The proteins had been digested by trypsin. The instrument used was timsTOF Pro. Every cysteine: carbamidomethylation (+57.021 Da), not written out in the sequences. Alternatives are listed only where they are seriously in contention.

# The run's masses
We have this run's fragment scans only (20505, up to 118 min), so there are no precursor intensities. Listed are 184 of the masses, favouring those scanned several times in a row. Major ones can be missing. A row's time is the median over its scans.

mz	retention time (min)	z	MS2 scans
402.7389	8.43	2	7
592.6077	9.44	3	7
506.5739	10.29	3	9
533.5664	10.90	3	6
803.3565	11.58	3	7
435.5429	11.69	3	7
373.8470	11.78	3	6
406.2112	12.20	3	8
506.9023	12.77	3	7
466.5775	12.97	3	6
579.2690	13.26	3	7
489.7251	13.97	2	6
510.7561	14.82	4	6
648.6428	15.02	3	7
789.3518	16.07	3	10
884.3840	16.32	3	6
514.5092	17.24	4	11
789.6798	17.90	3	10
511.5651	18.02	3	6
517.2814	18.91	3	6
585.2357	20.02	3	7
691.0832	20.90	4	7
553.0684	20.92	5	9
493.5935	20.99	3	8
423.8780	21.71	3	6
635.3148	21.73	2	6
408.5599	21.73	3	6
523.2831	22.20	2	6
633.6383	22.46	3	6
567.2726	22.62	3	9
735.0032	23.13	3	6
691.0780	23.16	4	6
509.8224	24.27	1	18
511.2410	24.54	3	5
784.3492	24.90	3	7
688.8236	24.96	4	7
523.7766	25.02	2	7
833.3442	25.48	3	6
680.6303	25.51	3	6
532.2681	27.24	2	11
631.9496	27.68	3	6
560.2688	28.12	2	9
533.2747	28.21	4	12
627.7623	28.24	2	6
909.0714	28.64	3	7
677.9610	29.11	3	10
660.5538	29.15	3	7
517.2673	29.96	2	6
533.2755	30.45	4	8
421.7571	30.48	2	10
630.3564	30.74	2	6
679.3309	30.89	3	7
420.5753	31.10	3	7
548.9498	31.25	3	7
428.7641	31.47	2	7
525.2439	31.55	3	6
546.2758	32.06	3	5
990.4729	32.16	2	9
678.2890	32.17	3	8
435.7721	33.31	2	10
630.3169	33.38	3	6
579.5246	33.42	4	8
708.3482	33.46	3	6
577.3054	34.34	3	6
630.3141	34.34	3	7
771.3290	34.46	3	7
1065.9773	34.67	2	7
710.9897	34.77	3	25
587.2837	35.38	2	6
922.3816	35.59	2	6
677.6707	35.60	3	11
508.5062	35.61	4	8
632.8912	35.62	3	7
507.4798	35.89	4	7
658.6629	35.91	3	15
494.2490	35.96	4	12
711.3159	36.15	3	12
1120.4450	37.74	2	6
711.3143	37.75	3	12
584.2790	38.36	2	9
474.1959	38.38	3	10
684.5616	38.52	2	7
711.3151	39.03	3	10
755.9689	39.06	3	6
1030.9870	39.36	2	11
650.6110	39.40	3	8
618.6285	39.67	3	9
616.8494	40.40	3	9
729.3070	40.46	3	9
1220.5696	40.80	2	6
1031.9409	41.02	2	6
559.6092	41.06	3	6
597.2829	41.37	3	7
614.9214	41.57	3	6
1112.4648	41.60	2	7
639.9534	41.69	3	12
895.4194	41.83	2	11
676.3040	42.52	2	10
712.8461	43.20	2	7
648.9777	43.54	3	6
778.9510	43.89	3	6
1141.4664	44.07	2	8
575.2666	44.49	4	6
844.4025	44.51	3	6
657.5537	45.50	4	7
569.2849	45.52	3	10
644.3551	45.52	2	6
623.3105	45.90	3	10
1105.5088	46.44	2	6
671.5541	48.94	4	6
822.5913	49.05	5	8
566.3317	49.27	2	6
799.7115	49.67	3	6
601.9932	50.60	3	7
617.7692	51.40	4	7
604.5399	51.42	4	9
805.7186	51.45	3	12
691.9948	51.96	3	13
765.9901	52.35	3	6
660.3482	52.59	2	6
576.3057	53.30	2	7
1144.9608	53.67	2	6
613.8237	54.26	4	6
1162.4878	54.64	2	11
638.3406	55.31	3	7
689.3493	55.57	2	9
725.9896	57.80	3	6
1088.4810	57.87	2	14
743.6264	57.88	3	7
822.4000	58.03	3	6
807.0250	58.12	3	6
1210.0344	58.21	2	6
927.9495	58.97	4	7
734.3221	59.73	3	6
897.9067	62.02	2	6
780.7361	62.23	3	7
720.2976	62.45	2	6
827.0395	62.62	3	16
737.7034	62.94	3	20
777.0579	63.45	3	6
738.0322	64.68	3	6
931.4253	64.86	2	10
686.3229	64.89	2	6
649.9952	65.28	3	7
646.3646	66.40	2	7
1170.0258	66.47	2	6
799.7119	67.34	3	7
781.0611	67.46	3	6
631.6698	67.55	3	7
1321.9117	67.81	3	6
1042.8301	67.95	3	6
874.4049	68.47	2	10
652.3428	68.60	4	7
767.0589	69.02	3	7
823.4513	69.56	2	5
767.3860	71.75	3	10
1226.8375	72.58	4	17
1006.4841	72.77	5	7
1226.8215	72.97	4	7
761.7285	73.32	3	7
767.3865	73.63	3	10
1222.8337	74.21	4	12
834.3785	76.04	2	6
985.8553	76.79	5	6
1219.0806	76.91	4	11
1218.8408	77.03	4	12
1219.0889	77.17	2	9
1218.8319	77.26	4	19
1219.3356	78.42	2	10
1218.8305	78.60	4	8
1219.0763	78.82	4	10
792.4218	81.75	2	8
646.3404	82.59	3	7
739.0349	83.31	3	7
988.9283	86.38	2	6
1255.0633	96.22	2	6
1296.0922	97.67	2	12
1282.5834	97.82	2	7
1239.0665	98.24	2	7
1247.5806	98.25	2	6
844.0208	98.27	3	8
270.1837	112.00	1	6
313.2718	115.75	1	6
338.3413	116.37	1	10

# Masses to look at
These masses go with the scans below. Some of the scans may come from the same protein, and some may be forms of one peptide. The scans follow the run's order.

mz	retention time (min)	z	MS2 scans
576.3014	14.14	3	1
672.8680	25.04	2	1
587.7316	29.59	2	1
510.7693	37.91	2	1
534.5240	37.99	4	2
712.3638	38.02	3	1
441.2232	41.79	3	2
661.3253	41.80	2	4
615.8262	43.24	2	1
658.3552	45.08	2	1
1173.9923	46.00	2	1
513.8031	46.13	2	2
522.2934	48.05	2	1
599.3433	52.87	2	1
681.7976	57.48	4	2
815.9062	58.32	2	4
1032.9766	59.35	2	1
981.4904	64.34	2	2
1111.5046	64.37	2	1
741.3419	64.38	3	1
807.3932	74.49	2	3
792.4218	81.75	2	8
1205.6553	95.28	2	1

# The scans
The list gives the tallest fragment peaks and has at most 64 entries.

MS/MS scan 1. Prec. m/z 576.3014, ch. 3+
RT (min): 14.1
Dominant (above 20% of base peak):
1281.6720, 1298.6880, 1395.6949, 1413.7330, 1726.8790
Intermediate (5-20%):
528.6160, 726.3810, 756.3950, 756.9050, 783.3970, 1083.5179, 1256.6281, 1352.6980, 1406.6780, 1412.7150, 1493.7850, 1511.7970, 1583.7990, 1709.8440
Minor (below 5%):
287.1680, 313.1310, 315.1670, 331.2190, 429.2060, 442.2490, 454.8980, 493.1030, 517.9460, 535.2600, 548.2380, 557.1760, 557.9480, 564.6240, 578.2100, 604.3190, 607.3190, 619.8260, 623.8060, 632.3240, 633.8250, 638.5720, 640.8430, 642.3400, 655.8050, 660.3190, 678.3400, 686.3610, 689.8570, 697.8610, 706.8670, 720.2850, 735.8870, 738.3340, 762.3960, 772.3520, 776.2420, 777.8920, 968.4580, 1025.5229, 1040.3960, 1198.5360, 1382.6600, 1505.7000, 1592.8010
Ion assignments: 287.17 a4, 315.17 b4, 331.22 y2, 429.21 b5, 607.32 b7-H2O, 632.32 b13-H2O²⁺, 640.84 y11-H2O²⁺, 697.86 y12-H2O²⁺, 706.87 y12²⁺, 756.40 y13²⁺, 783.40 y14-NH3²⁺, 1281.67 b13, 1298.69 y11, 1395.69 y12-NH3, 1412.72 y12, 1493.79 y13-H2O, 1511.80 y13, 1726.88 parent
Candidates, best first:
#1 GSAVNPVLREGNSDRR | strong

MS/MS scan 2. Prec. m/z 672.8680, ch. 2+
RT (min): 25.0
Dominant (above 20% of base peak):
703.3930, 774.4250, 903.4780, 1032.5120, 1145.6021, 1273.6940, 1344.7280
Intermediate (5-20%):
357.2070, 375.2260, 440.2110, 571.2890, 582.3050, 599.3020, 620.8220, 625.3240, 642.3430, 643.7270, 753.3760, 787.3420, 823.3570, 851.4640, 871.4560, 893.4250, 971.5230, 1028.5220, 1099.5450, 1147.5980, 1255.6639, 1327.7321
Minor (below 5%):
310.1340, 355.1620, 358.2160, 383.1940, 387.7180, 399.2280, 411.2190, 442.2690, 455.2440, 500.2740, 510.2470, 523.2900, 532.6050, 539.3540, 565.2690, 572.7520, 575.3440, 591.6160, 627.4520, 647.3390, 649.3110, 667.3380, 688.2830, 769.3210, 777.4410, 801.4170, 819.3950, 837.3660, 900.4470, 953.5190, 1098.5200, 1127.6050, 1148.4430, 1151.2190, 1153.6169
Ion assignments: 387.72 y8²⁺, 442.27 b4, 575.34 y5, 625.32 b6-NH3, 642.34 b6, 703.39 y7, 753.38 b8-NH3, 774.43 y8, 903.48 y9, 1032.51 y10, 1127.61 y11-H2O, 1145.60 y11, 1344.73 parent
Candidates, best first:
#1 KALEEAGASVELK | very strong

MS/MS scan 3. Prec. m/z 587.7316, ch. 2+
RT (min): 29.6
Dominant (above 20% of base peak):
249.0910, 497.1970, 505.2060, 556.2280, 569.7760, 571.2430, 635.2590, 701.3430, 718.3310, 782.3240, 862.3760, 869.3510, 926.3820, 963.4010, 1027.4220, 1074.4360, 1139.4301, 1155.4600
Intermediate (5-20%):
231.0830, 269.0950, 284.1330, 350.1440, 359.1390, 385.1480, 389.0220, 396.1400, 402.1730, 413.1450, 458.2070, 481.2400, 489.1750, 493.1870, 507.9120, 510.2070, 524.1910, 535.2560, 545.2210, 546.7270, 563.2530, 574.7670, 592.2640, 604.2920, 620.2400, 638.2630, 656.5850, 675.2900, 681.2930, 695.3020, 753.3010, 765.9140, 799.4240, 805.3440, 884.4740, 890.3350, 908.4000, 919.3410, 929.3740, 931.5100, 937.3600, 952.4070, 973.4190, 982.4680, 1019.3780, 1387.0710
Ion assignments: 231.08 b2-H2O, 249.09 b2, 284.13 y2, 505.21 y9-H2O²⁺, 635.26 y5, 782.32 y6, 862.38 y8-CH4SO, 869.35 y7, 926.38 y8, 1019.38 b9, 1027.42 y9
Candidates, best first:
#1 M(+15.99)TGSFGFM(+15.99)QH | very strong

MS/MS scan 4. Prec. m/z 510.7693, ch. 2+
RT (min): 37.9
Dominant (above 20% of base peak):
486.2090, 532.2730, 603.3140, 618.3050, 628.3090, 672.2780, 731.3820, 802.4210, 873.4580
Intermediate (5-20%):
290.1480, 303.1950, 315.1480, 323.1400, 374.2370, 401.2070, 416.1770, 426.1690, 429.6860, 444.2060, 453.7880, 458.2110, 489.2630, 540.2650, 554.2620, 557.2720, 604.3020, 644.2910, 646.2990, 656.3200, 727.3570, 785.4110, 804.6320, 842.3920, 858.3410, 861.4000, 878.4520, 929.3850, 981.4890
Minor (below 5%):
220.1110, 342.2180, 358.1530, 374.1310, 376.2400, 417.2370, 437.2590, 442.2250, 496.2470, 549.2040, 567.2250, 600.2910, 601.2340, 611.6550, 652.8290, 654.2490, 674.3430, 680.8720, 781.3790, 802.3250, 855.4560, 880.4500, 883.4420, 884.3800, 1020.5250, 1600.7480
Ion assignments: 290.15 b3, 374.24 y4, 489.26 y5, 532.27 b5, 600.29 y6-H2O, 618.31 y6, 731.38 y7, 802.42 y8, 855.46 y9-H2O, 873.46 y9, 1020.53 parent
Candidates, best first:
#1 FAALEDAGVK | very strong

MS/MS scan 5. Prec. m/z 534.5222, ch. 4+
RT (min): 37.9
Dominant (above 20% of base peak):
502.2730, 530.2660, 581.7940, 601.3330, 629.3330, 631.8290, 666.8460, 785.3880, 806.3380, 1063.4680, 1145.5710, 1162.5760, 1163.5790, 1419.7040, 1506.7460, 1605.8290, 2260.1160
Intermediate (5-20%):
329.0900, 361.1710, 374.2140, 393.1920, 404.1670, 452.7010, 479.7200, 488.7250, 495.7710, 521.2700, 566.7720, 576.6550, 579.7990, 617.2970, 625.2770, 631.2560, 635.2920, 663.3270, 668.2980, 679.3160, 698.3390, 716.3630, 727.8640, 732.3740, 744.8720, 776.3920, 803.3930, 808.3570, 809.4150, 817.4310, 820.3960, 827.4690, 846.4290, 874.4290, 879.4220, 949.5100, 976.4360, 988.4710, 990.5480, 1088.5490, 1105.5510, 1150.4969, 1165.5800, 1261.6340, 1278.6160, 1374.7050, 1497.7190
Ion assignments: 393.19 b8-H2O²⁺, 495.77 y8²⁺, 502.27 a5, 530.27 b5, 581.79 y10²⁺, 629.33 b6, 666.85 y12²⁺, 716.36 b7, 744.87 y14-H2O²⁺, 785.39 b8-H2O, 803.39 b8, 827.47 y7, 874.43 b9, 990.55 y8, 1088.55 y9-NH3, 1105.55 y9, 1145.57 b12, 1162.58 y10, 1163.58 y10 isotope, 1261.63 y11, 1419.70 y13, 1506.75 y14, 1605.83 y15
Candidates, best first:
#1 ARSSQVSSAVGDYARENPLK | strong

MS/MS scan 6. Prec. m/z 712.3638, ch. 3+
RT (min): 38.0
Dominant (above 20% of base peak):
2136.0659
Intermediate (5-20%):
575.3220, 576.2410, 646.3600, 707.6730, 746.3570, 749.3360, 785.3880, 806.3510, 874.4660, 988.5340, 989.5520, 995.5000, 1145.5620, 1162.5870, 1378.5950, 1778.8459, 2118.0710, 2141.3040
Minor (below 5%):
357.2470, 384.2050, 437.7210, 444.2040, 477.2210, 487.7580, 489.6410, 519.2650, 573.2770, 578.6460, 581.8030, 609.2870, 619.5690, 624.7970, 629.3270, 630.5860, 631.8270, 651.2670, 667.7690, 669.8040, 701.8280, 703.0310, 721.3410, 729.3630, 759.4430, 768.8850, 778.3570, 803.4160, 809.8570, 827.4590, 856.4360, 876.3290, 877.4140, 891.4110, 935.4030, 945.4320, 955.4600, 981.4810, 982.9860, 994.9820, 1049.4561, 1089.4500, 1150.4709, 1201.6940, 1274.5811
Same neutral mass as scan 5, in a different charge state and at about the same time. Recurring here: scan 5's b6, b12, y7, y10 and y10²⁺.
Ion assignments: 357.25 y3, 384.21 b4-H2O, 437.72 b9²⁺, 573.28 b12²⁺, 581.80 y10²⁺, 629.33 b6, 785.39 b8-H2O, 803.42 b8, 827.46 y7, 856.44 b9-H2O, 994.98 b19²⁺, 1145.56 b12, 1162.59 y10, 1778.85 b17
Candidates, best first:
#1 ARSSQVSSAVGDYARENPLK | strong

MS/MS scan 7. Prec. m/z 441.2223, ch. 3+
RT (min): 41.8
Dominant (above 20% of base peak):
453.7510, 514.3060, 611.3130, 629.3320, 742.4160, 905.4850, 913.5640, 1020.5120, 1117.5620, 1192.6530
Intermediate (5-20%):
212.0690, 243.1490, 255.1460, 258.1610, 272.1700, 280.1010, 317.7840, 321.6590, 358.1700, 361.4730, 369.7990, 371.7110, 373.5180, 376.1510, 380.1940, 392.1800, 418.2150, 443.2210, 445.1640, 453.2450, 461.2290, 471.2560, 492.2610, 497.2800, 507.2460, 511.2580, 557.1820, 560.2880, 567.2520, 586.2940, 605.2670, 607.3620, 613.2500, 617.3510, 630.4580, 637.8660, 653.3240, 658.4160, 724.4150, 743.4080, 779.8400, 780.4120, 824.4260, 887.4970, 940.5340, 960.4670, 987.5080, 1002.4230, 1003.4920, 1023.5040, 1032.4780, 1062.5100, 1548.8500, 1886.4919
Ion assignments: 255.15 y2-NH3, 272.17 y2, 358.17 int DGGK, 371.71 y7²⁺, 376.15 int PDY, 392.18 int DYL, 453.25 y8²⁺, 497.28 y5-NH3, 514.31 y5, 629.33 y6, 742.42 y7, 905.49 y8, 1020.51 y9, 1032.48 b10-H2O, 1117.56 y10
Candidates, best first:
#1 GFPDYLDGGKPR | very strong

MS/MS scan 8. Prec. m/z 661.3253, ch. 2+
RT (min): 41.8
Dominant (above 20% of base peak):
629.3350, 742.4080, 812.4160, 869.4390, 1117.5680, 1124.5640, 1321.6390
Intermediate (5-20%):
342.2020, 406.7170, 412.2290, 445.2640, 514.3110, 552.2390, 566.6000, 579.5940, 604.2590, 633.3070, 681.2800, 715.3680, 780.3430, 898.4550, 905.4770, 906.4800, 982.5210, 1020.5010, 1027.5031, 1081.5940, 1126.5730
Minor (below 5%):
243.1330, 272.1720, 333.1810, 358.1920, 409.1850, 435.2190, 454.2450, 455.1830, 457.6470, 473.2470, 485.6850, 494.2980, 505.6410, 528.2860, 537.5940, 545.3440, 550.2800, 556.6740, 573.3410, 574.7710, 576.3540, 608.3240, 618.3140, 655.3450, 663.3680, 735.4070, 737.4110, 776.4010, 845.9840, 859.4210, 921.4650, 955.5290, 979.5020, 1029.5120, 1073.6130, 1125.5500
The same neutral mass as scan 7, at another charge and at about the same time. The peaks in common include scan 7's y2, y5, y6, y7, y8, y9 and y10.
Ion assignments: 272.17 y2, 514.31 y5, 550.28 y10-H2O²⁺, 604.26 int PDYLD, 629.34 y6, 742.41 y7, 905.48 y8, 1020.50 y9, 1117.57 y10
Candidates, best first:
#1 GFPDYLDGGKPR | very strong

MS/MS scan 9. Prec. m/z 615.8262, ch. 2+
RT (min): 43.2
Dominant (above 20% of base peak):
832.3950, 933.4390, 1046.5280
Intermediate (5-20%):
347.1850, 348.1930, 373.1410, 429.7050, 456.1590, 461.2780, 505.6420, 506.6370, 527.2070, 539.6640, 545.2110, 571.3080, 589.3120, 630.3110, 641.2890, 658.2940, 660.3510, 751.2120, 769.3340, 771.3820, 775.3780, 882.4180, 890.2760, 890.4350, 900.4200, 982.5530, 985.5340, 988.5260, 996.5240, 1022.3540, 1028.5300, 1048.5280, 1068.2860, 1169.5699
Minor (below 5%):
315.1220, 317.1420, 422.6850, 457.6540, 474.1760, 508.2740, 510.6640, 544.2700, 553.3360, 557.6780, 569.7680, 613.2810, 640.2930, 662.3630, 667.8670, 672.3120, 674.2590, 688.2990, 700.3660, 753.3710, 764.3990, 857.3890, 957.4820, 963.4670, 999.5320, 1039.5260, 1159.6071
Ion assignments: 347.19 y3, 571.31 b6, 589.31 y5, 660.35 y6, 753.37 b8-H2O, 771.38 b8, 775.38 y7, 832.40 y8, 933.44 y9, 1028.53 y10-H2O, 1046.53 y10, 1159.61 y11
Candidates, best first:
#1 ALLTGDAELAEK | very strong

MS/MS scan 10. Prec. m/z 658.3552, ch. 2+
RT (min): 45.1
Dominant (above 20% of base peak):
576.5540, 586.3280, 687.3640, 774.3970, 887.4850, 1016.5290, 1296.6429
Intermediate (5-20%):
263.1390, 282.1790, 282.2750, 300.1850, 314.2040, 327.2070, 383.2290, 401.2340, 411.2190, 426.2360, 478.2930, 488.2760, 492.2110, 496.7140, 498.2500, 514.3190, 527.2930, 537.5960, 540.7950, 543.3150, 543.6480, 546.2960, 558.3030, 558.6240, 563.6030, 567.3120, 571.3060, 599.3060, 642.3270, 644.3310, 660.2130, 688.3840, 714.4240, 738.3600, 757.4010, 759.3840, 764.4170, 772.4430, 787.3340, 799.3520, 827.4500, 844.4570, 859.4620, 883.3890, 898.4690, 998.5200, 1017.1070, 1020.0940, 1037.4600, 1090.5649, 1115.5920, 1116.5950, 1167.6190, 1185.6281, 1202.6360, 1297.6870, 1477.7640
Ion assignments: 282.18 b3-H2O, 300.19 b3, 411.22 b4-H2O, 558.30 y11²⁺, 586.33 y6, 687.36 y7, 774.40 y8, 827.45 b8, 887.49 y9, 898.47 b9, 998.52 y10-H2O, 1016.53 y10, 1115.59 y11, 1116.60 y11 isotope, 1185.63 y12-NH3, 1202.64 y12
Candidates, best first:
#1 ISVELSTPAATAR | very strong

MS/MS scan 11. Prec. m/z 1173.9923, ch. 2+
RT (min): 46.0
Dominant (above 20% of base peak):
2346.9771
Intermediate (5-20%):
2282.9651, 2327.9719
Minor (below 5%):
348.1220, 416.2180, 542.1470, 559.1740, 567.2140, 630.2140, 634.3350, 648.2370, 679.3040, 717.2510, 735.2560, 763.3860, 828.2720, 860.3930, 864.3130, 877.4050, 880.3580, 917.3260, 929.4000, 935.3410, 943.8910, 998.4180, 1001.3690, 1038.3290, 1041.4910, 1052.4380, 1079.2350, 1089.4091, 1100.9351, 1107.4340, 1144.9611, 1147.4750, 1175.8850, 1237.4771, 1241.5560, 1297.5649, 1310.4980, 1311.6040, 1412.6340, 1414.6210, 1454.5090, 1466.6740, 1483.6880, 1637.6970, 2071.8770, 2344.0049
Ion assignments: 348.12 b3, 416.22 y4-H2O, 559.17 b5-H2O, 630.21 b6-H2O, 634.34 y6, 648.24 b6, 717.25 b7-H2O, 735.26 b7, 763.39 y7, 860.39 y8-NH3, 864.31 b8, 877.41 y17-NH3²⁺, 917.33 b9-H2O, 935.34 b9, 1089.41 b11-H2O, 1107.43 b11, 1311.60 y12, 1412.63 y13, 1466.67 y14-NH3, 1483.69 y14, 2346.98 parent
Candidates, best first:
#1 EM(+15.99)ANDASEATAEAYNETVEGTK | strong

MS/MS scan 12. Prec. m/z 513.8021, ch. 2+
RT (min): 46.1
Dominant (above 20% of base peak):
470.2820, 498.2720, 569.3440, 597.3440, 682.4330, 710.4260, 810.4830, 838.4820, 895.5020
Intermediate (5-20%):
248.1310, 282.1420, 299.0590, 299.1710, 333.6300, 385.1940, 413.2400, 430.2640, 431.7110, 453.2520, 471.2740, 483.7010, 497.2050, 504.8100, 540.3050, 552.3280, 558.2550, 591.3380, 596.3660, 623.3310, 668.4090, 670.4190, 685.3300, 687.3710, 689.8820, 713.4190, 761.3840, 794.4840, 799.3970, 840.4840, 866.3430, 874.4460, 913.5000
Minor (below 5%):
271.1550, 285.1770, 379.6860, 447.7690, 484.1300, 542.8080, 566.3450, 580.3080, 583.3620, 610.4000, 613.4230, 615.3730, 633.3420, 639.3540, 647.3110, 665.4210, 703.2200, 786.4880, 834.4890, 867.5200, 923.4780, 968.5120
Ion assignments: 271.16 b3, 299.17 b6²⁺, 385.19 b4, 413.24 y4-NH3, 430.26 y4, 470.28 a5, 498.27 b5, 504.81 parent-H2O²⁺, 580.31 b6-NH3, 597.34 b6, 682.43 a7, 710.43 b7, 838.48 b8, 895.50 b9
Candidates, best first:
#1 RGGNIVIQGL | very strong

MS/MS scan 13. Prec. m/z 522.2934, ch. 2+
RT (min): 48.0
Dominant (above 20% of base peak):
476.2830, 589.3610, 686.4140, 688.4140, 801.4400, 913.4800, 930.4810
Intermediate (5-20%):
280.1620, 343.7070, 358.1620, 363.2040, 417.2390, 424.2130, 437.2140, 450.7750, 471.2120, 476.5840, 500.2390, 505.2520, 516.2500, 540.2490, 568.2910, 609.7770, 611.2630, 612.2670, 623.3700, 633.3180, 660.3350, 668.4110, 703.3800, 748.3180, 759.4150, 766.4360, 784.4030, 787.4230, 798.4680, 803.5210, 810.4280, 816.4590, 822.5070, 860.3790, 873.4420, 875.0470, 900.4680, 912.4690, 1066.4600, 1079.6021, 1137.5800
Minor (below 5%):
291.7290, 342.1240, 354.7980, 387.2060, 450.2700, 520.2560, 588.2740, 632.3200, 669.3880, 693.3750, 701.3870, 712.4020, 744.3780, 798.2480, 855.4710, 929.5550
Ion assignments: 342.12 int EDP, 343.71 y6²⁺, 358.16 b3, 363.20 y3, 476.28 y4, 568.29 b5, 589.36 y5, 668.41 y6-H2O, 669.39 y6-NH3, 686.41 y6, 784.40 y7-NH3, 801.44 y7, 912.47 y8-H2O, 930.48 y8
Candidates, best first:
#1 LEDPLLTSR | very strong

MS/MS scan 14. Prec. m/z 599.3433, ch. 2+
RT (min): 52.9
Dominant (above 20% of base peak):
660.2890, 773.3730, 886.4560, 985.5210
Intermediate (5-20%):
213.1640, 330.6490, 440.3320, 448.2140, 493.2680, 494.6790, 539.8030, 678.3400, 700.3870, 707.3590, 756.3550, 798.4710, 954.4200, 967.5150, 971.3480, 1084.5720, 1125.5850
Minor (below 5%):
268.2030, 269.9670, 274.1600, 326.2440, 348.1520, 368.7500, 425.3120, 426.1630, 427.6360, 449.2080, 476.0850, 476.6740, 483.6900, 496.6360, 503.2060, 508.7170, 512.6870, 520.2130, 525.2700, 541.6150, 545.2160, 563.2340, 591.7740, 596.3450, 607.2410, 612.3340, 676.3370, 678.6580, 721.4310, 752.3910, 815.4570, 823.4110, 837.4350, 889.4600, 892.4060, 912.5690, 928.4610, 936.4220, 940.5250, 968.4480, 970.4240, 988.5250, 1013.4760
Ion assignments: 213.16 b2, 326.24 int VIL, 330.65 y6²⁺, 425.31 b4, 448.21 y4, 493.27 y9²⁺, 563.23 y5, 660.29 y6, 756.36 y7-NH3, 773.37 y7, 886.46 y8, 967.52 y9-H2O, 985.52 y9, 1084.57 y10
Candidates, best first:
#1 IVVILPDSGER | very strong

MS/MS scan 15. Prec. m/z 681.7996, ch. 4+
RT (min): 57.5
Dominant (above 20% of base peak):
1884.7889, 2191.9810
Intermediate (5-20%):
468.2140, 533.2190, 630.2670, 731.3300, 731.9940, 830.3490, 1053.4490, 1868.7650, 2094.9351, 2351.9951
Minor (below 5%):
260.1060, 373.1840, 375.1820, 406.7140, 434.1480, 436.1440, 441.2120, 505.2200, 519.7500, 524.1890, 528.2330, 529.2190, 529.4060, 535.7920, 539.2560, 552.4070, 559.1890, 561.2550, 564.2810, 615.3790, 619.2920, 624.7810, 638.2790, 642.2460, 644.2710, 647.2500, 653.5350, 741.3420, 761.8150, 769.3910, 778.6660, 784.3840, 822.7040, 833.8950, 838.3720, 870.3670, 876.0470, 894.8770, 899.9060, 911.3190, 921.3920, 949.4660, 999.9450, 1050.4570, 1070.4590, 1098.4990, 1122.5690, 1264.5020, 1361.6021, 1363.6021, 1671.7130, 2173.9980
Ion assignments: 373.18 b3, 505.22 a4, 533.22 b4, 731.33 y19³⁺, 1070.46 y9-NH3, 2174.00 y19-H2O, 2191.98 y19, 2352.00 y20
Candidates, best first:
#1 KPM(+15.99)CHTFEGTFTIAVDNHCDVTK | weak

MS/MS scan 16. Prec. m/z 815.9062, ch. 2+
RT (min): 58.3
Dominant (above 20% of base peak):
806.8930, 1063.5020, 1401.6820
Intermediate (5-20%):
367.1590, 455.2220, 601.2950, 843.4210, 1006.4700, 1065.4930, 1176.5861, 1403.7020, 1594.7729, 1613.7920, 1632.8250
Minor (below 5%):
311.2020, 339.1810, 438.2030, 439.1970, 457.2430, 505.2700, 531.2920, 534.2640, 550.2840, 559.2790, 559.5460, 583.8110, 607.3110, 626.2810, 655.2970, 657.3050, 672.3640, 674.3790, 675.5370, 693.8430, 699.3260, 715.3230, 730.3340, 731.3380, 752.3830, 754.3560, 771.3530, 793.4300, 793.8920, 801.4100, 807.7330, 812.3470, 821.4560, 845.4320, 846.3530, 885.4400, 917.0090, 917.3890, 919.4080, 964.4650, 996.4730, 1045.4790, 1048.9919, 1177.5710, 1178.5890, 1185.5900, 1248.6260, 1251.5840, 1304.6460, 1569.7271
Ion assignments: 367.16 b4-NH3, 455.22 b5, 601.30 y5, 607.31 b7-H2O, 730.33 y6, 806.89 parent-H2O²⁺, 843.42 y7, 1063.50 y9, 1176.59 y10, 1304.65 y12, 1401.68 y13
Candidates, best first:
#1 QTPGAIGYIEYGYAK | very strong

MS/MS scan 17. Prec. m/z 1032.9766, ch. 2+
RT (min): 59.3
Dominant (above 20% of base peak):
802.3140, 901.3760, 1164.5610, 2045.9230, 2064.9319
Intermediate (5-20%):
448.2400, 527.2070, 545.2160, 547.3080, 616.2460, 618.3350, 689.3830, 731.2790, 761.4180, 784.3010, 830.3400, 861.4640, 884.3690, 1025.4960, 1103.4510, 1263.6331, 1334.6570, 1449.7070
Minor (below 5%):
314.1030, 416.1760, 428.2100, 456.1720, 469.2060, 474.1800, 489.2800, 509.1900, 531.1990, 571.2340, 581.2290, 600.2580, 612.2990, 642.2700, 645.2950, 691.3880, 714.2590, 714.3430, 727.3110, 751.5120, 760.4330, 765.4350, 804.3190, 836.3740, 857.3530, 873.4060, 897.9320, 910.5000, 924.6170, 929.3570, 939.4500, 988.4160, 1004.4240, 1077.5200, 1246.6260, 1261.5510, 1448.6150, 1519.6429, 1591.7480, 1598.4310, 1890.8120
Ion assignments: 448.24 y4, 456.17 b5-H2O, 474.18 b5, 527.21 b6-H2O, 545.22 b6, 547.31 y5, 616.25 b7, 618.34 y6, 689.38 y7, 731.28 b8, 760.43 y8, 784.30 b9-H2O, 802.31 b9, 861.46 y9, 901.38 b10, 988.42 b11, 1077.52 y11, 1103.45 b12, 1164.56 y12, 1246.63 y13-NH3, 1263.63 y13, 1334.66 y14, 1449.71 y15, 1591.75 y17, 2064.93 parent
Candidates, best first:
#1 EAASDAADAVSDTTAAAVEATK | very strong

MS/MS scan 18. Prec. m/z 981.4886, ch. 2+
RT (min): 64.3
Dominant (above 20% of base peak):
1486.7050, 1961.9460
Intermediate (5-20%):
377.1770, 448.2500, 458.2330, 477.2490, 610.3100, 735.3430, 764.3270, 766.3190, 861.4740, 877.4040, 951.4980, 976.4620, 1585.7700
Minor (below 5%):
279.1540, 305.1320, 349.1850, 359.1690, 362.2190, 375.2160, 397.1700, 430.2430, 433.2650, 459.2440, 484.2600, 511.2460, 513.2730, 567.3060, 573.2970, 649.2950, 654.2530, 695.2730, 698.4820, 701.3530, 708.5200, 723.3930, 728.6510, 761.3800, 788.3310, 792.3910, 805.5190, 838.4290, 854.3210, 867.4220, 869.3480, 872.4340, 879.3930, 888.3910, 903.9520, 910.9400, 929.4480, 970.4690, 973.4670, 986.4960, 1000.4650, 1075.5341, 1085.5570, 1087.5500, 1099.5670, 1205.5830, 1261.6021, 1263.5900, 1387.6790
Ion assignments: 349.19 a4, 359.17 b4-H2O, 375.22 y3, 377.18 b4, 458.23 b5-H2O, 511.25 int PQGEV, 573.30 b6, 610.31 int PQGEVV, 649.30 y5, 701.35 b7, 735.34 y13-NH3²⁺, 764.33 y6, 877.40 y7, 976.46 y8, 986.50 b10, 1075.53 y9, 1085.56 b11, 1261.60 y11, 1486.71 y13, 1585.77 y14, 1961.95 parent
Candidates, best first:
#1 ASAFVPQGEVVIDCNIDK | very strong

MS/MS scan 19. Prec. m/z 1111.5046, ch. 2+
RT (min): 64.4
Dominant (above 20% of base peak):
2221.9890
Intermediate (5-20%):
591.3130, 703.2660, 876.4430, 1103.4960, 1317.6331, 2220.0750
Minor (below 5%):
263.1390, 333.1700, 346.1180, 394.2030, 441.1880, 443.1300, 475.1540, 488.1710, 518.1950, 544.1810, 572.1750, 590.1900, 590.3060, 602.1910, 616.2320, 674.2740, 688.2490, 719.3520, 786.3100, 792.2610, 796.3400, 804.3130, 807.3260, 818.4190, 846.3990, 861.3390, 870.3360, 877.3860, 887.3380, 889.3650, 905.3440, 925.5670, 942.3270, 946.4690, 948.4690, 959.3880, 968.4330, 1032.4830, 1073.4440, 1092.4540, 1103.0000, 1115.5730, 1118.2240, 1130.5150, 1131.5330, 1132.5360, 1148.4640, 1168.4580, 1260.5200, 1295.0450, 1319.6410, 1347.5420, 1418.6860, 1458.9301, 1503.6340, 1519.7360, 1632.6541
Ion assignments: 333.17 y3, 346.12 b4, 475.15 b5, 572.18 b6-H2O, 590.19 b6, 590.31 y6, 703.27 b7, 719.35 y7, 786.31 b8-H2O, 804.31 b8, 818.42 y8, 887.34 b9-H2O, 905.34 b9, 946.47 y10, 1073.44 b10-H2O, 1103.00 parent-NH3²⁺, 1131.53 y12, 1132.54 y12 isotope, 1148.46 b11, 1317.63 y13, 1347.54 b13, 1418.69 y14, 1503.63 b15, 1519.74 y15, 1632.65 b16, 2221.99 parent
Candidates, best first:
#1 CGGAEDITTWGQAGVEGSLADK | very strong

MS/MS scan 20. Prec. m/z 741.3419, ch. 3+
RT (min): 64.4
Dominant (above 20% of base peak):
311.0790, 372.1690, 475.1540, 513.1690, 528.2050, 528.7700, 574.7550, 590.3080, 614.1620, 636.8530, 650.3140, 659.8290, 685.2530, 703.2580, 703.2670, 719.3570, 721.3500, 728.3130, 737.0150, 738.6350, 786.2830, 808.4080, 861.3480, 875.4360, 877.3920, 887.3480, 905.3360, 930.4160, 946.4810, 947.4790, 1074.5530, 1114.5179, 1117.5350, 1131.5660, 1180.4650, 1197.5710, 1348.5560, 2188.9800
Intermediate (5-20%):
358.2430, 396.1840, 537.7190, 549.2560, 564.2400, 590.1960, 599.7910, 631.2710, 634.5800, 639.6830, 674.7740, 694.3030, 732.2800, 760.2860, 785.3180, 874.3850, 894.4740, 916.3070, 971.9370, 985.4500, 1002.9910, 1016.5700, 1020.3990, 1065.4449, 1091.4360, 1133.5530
The same neutral mass as scan 19, in a different charge state and at about the same time. Recurring here: that scan's b5, b6, b7, y6, y7 and y10.
Ion assignments: 475.15 b5, 528.77 y11-H2O²⁺, 590.20 b6, 590.31 y6, 650.31 y13-H2O²⁺, 685.25 b7-H2O, 703.27 b7, 719.36 y7, 808.41 y16-NH3²⁺, 875.44 y9, 887.35 b9-H2O, 946.48 y10, 1002.99 y20²⁺, 1074.55 y11, 1091.44 b10, 1114.52 y12-NH3, 1131.57 y12
Candidates, best first:
#1 CGGAEDITTWGQAGVEGSLADK | strong

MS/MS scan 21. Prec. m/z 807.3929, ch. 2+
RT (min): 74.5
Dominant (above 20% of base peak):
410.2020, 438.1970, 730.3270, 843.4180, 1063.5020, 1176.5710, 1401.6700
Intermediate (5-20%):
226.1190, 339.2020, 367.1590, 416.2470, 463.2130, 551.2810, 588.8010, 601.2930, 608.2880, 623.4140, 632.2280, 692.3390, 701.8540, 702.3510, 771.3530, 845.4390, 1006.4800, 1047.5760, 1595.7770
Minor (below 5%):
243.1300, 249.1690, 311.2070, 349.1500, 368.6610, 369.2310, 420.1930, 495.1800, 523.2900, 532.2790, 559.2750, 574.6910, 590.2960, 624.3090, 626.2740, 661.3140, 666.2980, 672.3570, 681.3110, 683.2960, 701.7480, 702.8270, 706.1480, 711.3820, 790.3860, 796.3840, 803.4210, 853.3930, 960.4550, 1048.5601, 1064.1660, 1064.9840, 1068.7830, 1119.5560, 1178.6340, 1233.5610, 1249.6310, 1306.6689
Against scan 16, this peptide measures about 17.03 Da lighter. Shared peaks include that scan's y5, y6, y7, y9 and y13. Moved by the same mass: scan 16's b5 to 438.20.
Ion assignments: 226.12 int PGA, 243.13 int IE, 339.20 int PGAI, 349.15 b4-H2O, 367.16 b4, 410.20 a5, 420.19 b5-H2O, 438.20 b5, 463.21 int GYIE, 551.28 b6, 588.80 y10²⁺, 590.30 b7-H2O, 601.29 y5, 608.29 b7, 624.31 y11²⁺, 692.34 y13-H2O²⁺, 730.33 y6, 771.35 b8, 843.42 y7, 1006.48 y8, 1063.50 y9, 1176.57 b11, 1233.56 b12, 1401.67 y13
Candidates, best first:
#1 (-17.03)-QTPGAIGYIEYGYAK | very strong

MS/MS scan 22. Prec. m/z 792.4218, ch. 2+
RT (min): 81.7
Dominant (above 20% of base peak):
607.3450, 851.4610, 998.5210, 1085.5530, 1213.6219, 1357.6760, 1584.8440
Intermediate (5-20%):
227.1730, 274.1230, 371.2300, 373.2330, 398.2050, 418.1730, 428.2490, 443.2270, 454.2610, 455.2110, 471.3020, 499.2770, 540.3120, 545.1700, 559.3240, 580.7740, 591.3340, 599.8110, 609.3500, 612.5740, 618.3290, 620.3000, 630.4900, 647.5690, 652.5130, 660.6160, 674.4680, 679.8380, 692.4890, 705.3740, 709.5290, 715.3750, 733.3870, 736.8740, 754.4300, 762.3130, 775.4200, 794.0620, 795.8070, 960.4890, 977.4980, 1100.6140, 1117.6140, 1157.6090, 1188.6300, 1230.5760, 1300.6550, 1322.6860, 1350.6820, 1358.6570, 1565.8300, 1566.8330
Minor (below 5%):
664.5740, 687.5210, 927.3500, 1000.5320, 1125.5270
Ion assignments: 227.17 b2, 371.23 b4, 428.25 b5, 607.35 y5, 618.33 int PFPLY, 715.38 b8-H2O, 733.39 b8, 851.46 y7, 977.50 b10, 998.52 y8, 1085.55 y9, 1213.62 y11, 1300.66 y12, 1357.68 y13
Candidates, best first:
#1 LIGSGASFPFPLYSK | very strong

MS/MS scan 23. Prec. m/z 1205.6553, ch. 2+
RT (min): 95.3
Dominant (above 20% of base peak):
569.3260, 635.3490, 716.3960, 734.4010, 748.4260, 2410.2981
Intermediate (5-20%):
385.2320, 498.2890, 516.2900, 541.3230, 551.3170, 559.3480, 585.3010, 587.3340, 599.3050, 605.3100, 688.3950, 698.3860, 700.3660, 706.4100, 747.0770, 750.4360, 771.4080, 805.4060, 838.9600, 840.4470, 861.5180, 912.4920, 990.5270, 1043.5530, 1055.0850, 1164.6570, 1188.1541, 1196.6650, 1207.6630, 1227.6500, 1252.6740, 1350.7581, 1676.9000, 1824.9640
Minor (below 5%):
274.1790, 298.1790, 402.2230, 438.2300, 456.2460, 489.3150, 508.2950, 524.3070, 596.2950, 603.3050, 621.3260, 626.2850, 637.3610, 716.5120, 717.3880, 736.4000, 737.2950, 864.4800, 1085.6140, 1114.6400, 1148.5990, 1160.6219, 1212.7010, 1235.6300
Ion assignments: 274.18 a3, 498.29 b5-H2O, 516.29 b5, 569.33 b6-H2O, 587.33 b6, 635.35 y5, 706.41 a7, 716.40 b7-H2O, 734.40 b7, 748.43 y6, 838.96 y16²⁺, 861.52 y7, 912.49 y17²⁺, 1055.09 y20²⁺, 1164.66 y10, 1196.67 parent-H2O²⁺, 1350.76 y12, 1676.90 y16, 2410.30 parent
Candidates, best first:
#1 SLTTIAFPASAVSTTTILPSYIR | strong

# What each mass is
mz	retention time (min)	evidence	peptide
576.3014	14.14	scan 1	GSAVNPVLREGNSDRR
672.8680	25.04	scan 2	KALEEAGASVELK
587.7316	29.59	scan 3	M(+15.99)TGSFGFM(+15.99)QH
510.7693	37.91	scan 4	FAALEDAGVK
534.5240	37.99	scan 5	ARSSQVSSAVGDYARENPLK
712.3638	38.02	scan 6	ARSSQVSSAVGDYARENPLK
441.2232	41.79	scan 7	GFPDYLDGGKPR
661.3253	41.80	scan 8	GFPDYLDGGKPR
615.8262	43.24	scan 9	ALLTGDAELAEK
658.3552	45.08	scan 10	ISVELSTPAATAR
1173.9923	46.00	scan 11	EM(+15.99)ANDASEATAEAYNETVEGTK
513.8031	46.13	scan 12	RGGNIVIQGL
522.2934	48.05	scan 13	LEDPLLTSR
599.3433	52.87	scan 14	IVVILPDSGER
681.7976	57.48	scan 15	KPM(+15.99)CHTFEGTFTIAVDNHCDVTK (uncertain)
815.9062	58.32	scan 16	QTPGAIGYIEYGYAK
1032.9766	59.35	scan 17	EAASDAADAVSDTTAAAVEATK
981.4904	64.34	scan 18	ASAFVPQGEVVIDCNIDK
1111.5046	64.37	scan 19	CGGAEDITTWGQAGVEGSLADK
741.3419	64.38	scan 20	CGGAEDITTWGQAGVEGSLADK
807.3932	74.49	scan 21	(-17.03)-QTPGAIGYIEYGYAK
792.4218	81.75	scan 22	LIGSGASFPFPLYSK
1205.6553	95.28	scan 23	SLTTIAFPASAVSTTTILPSYIR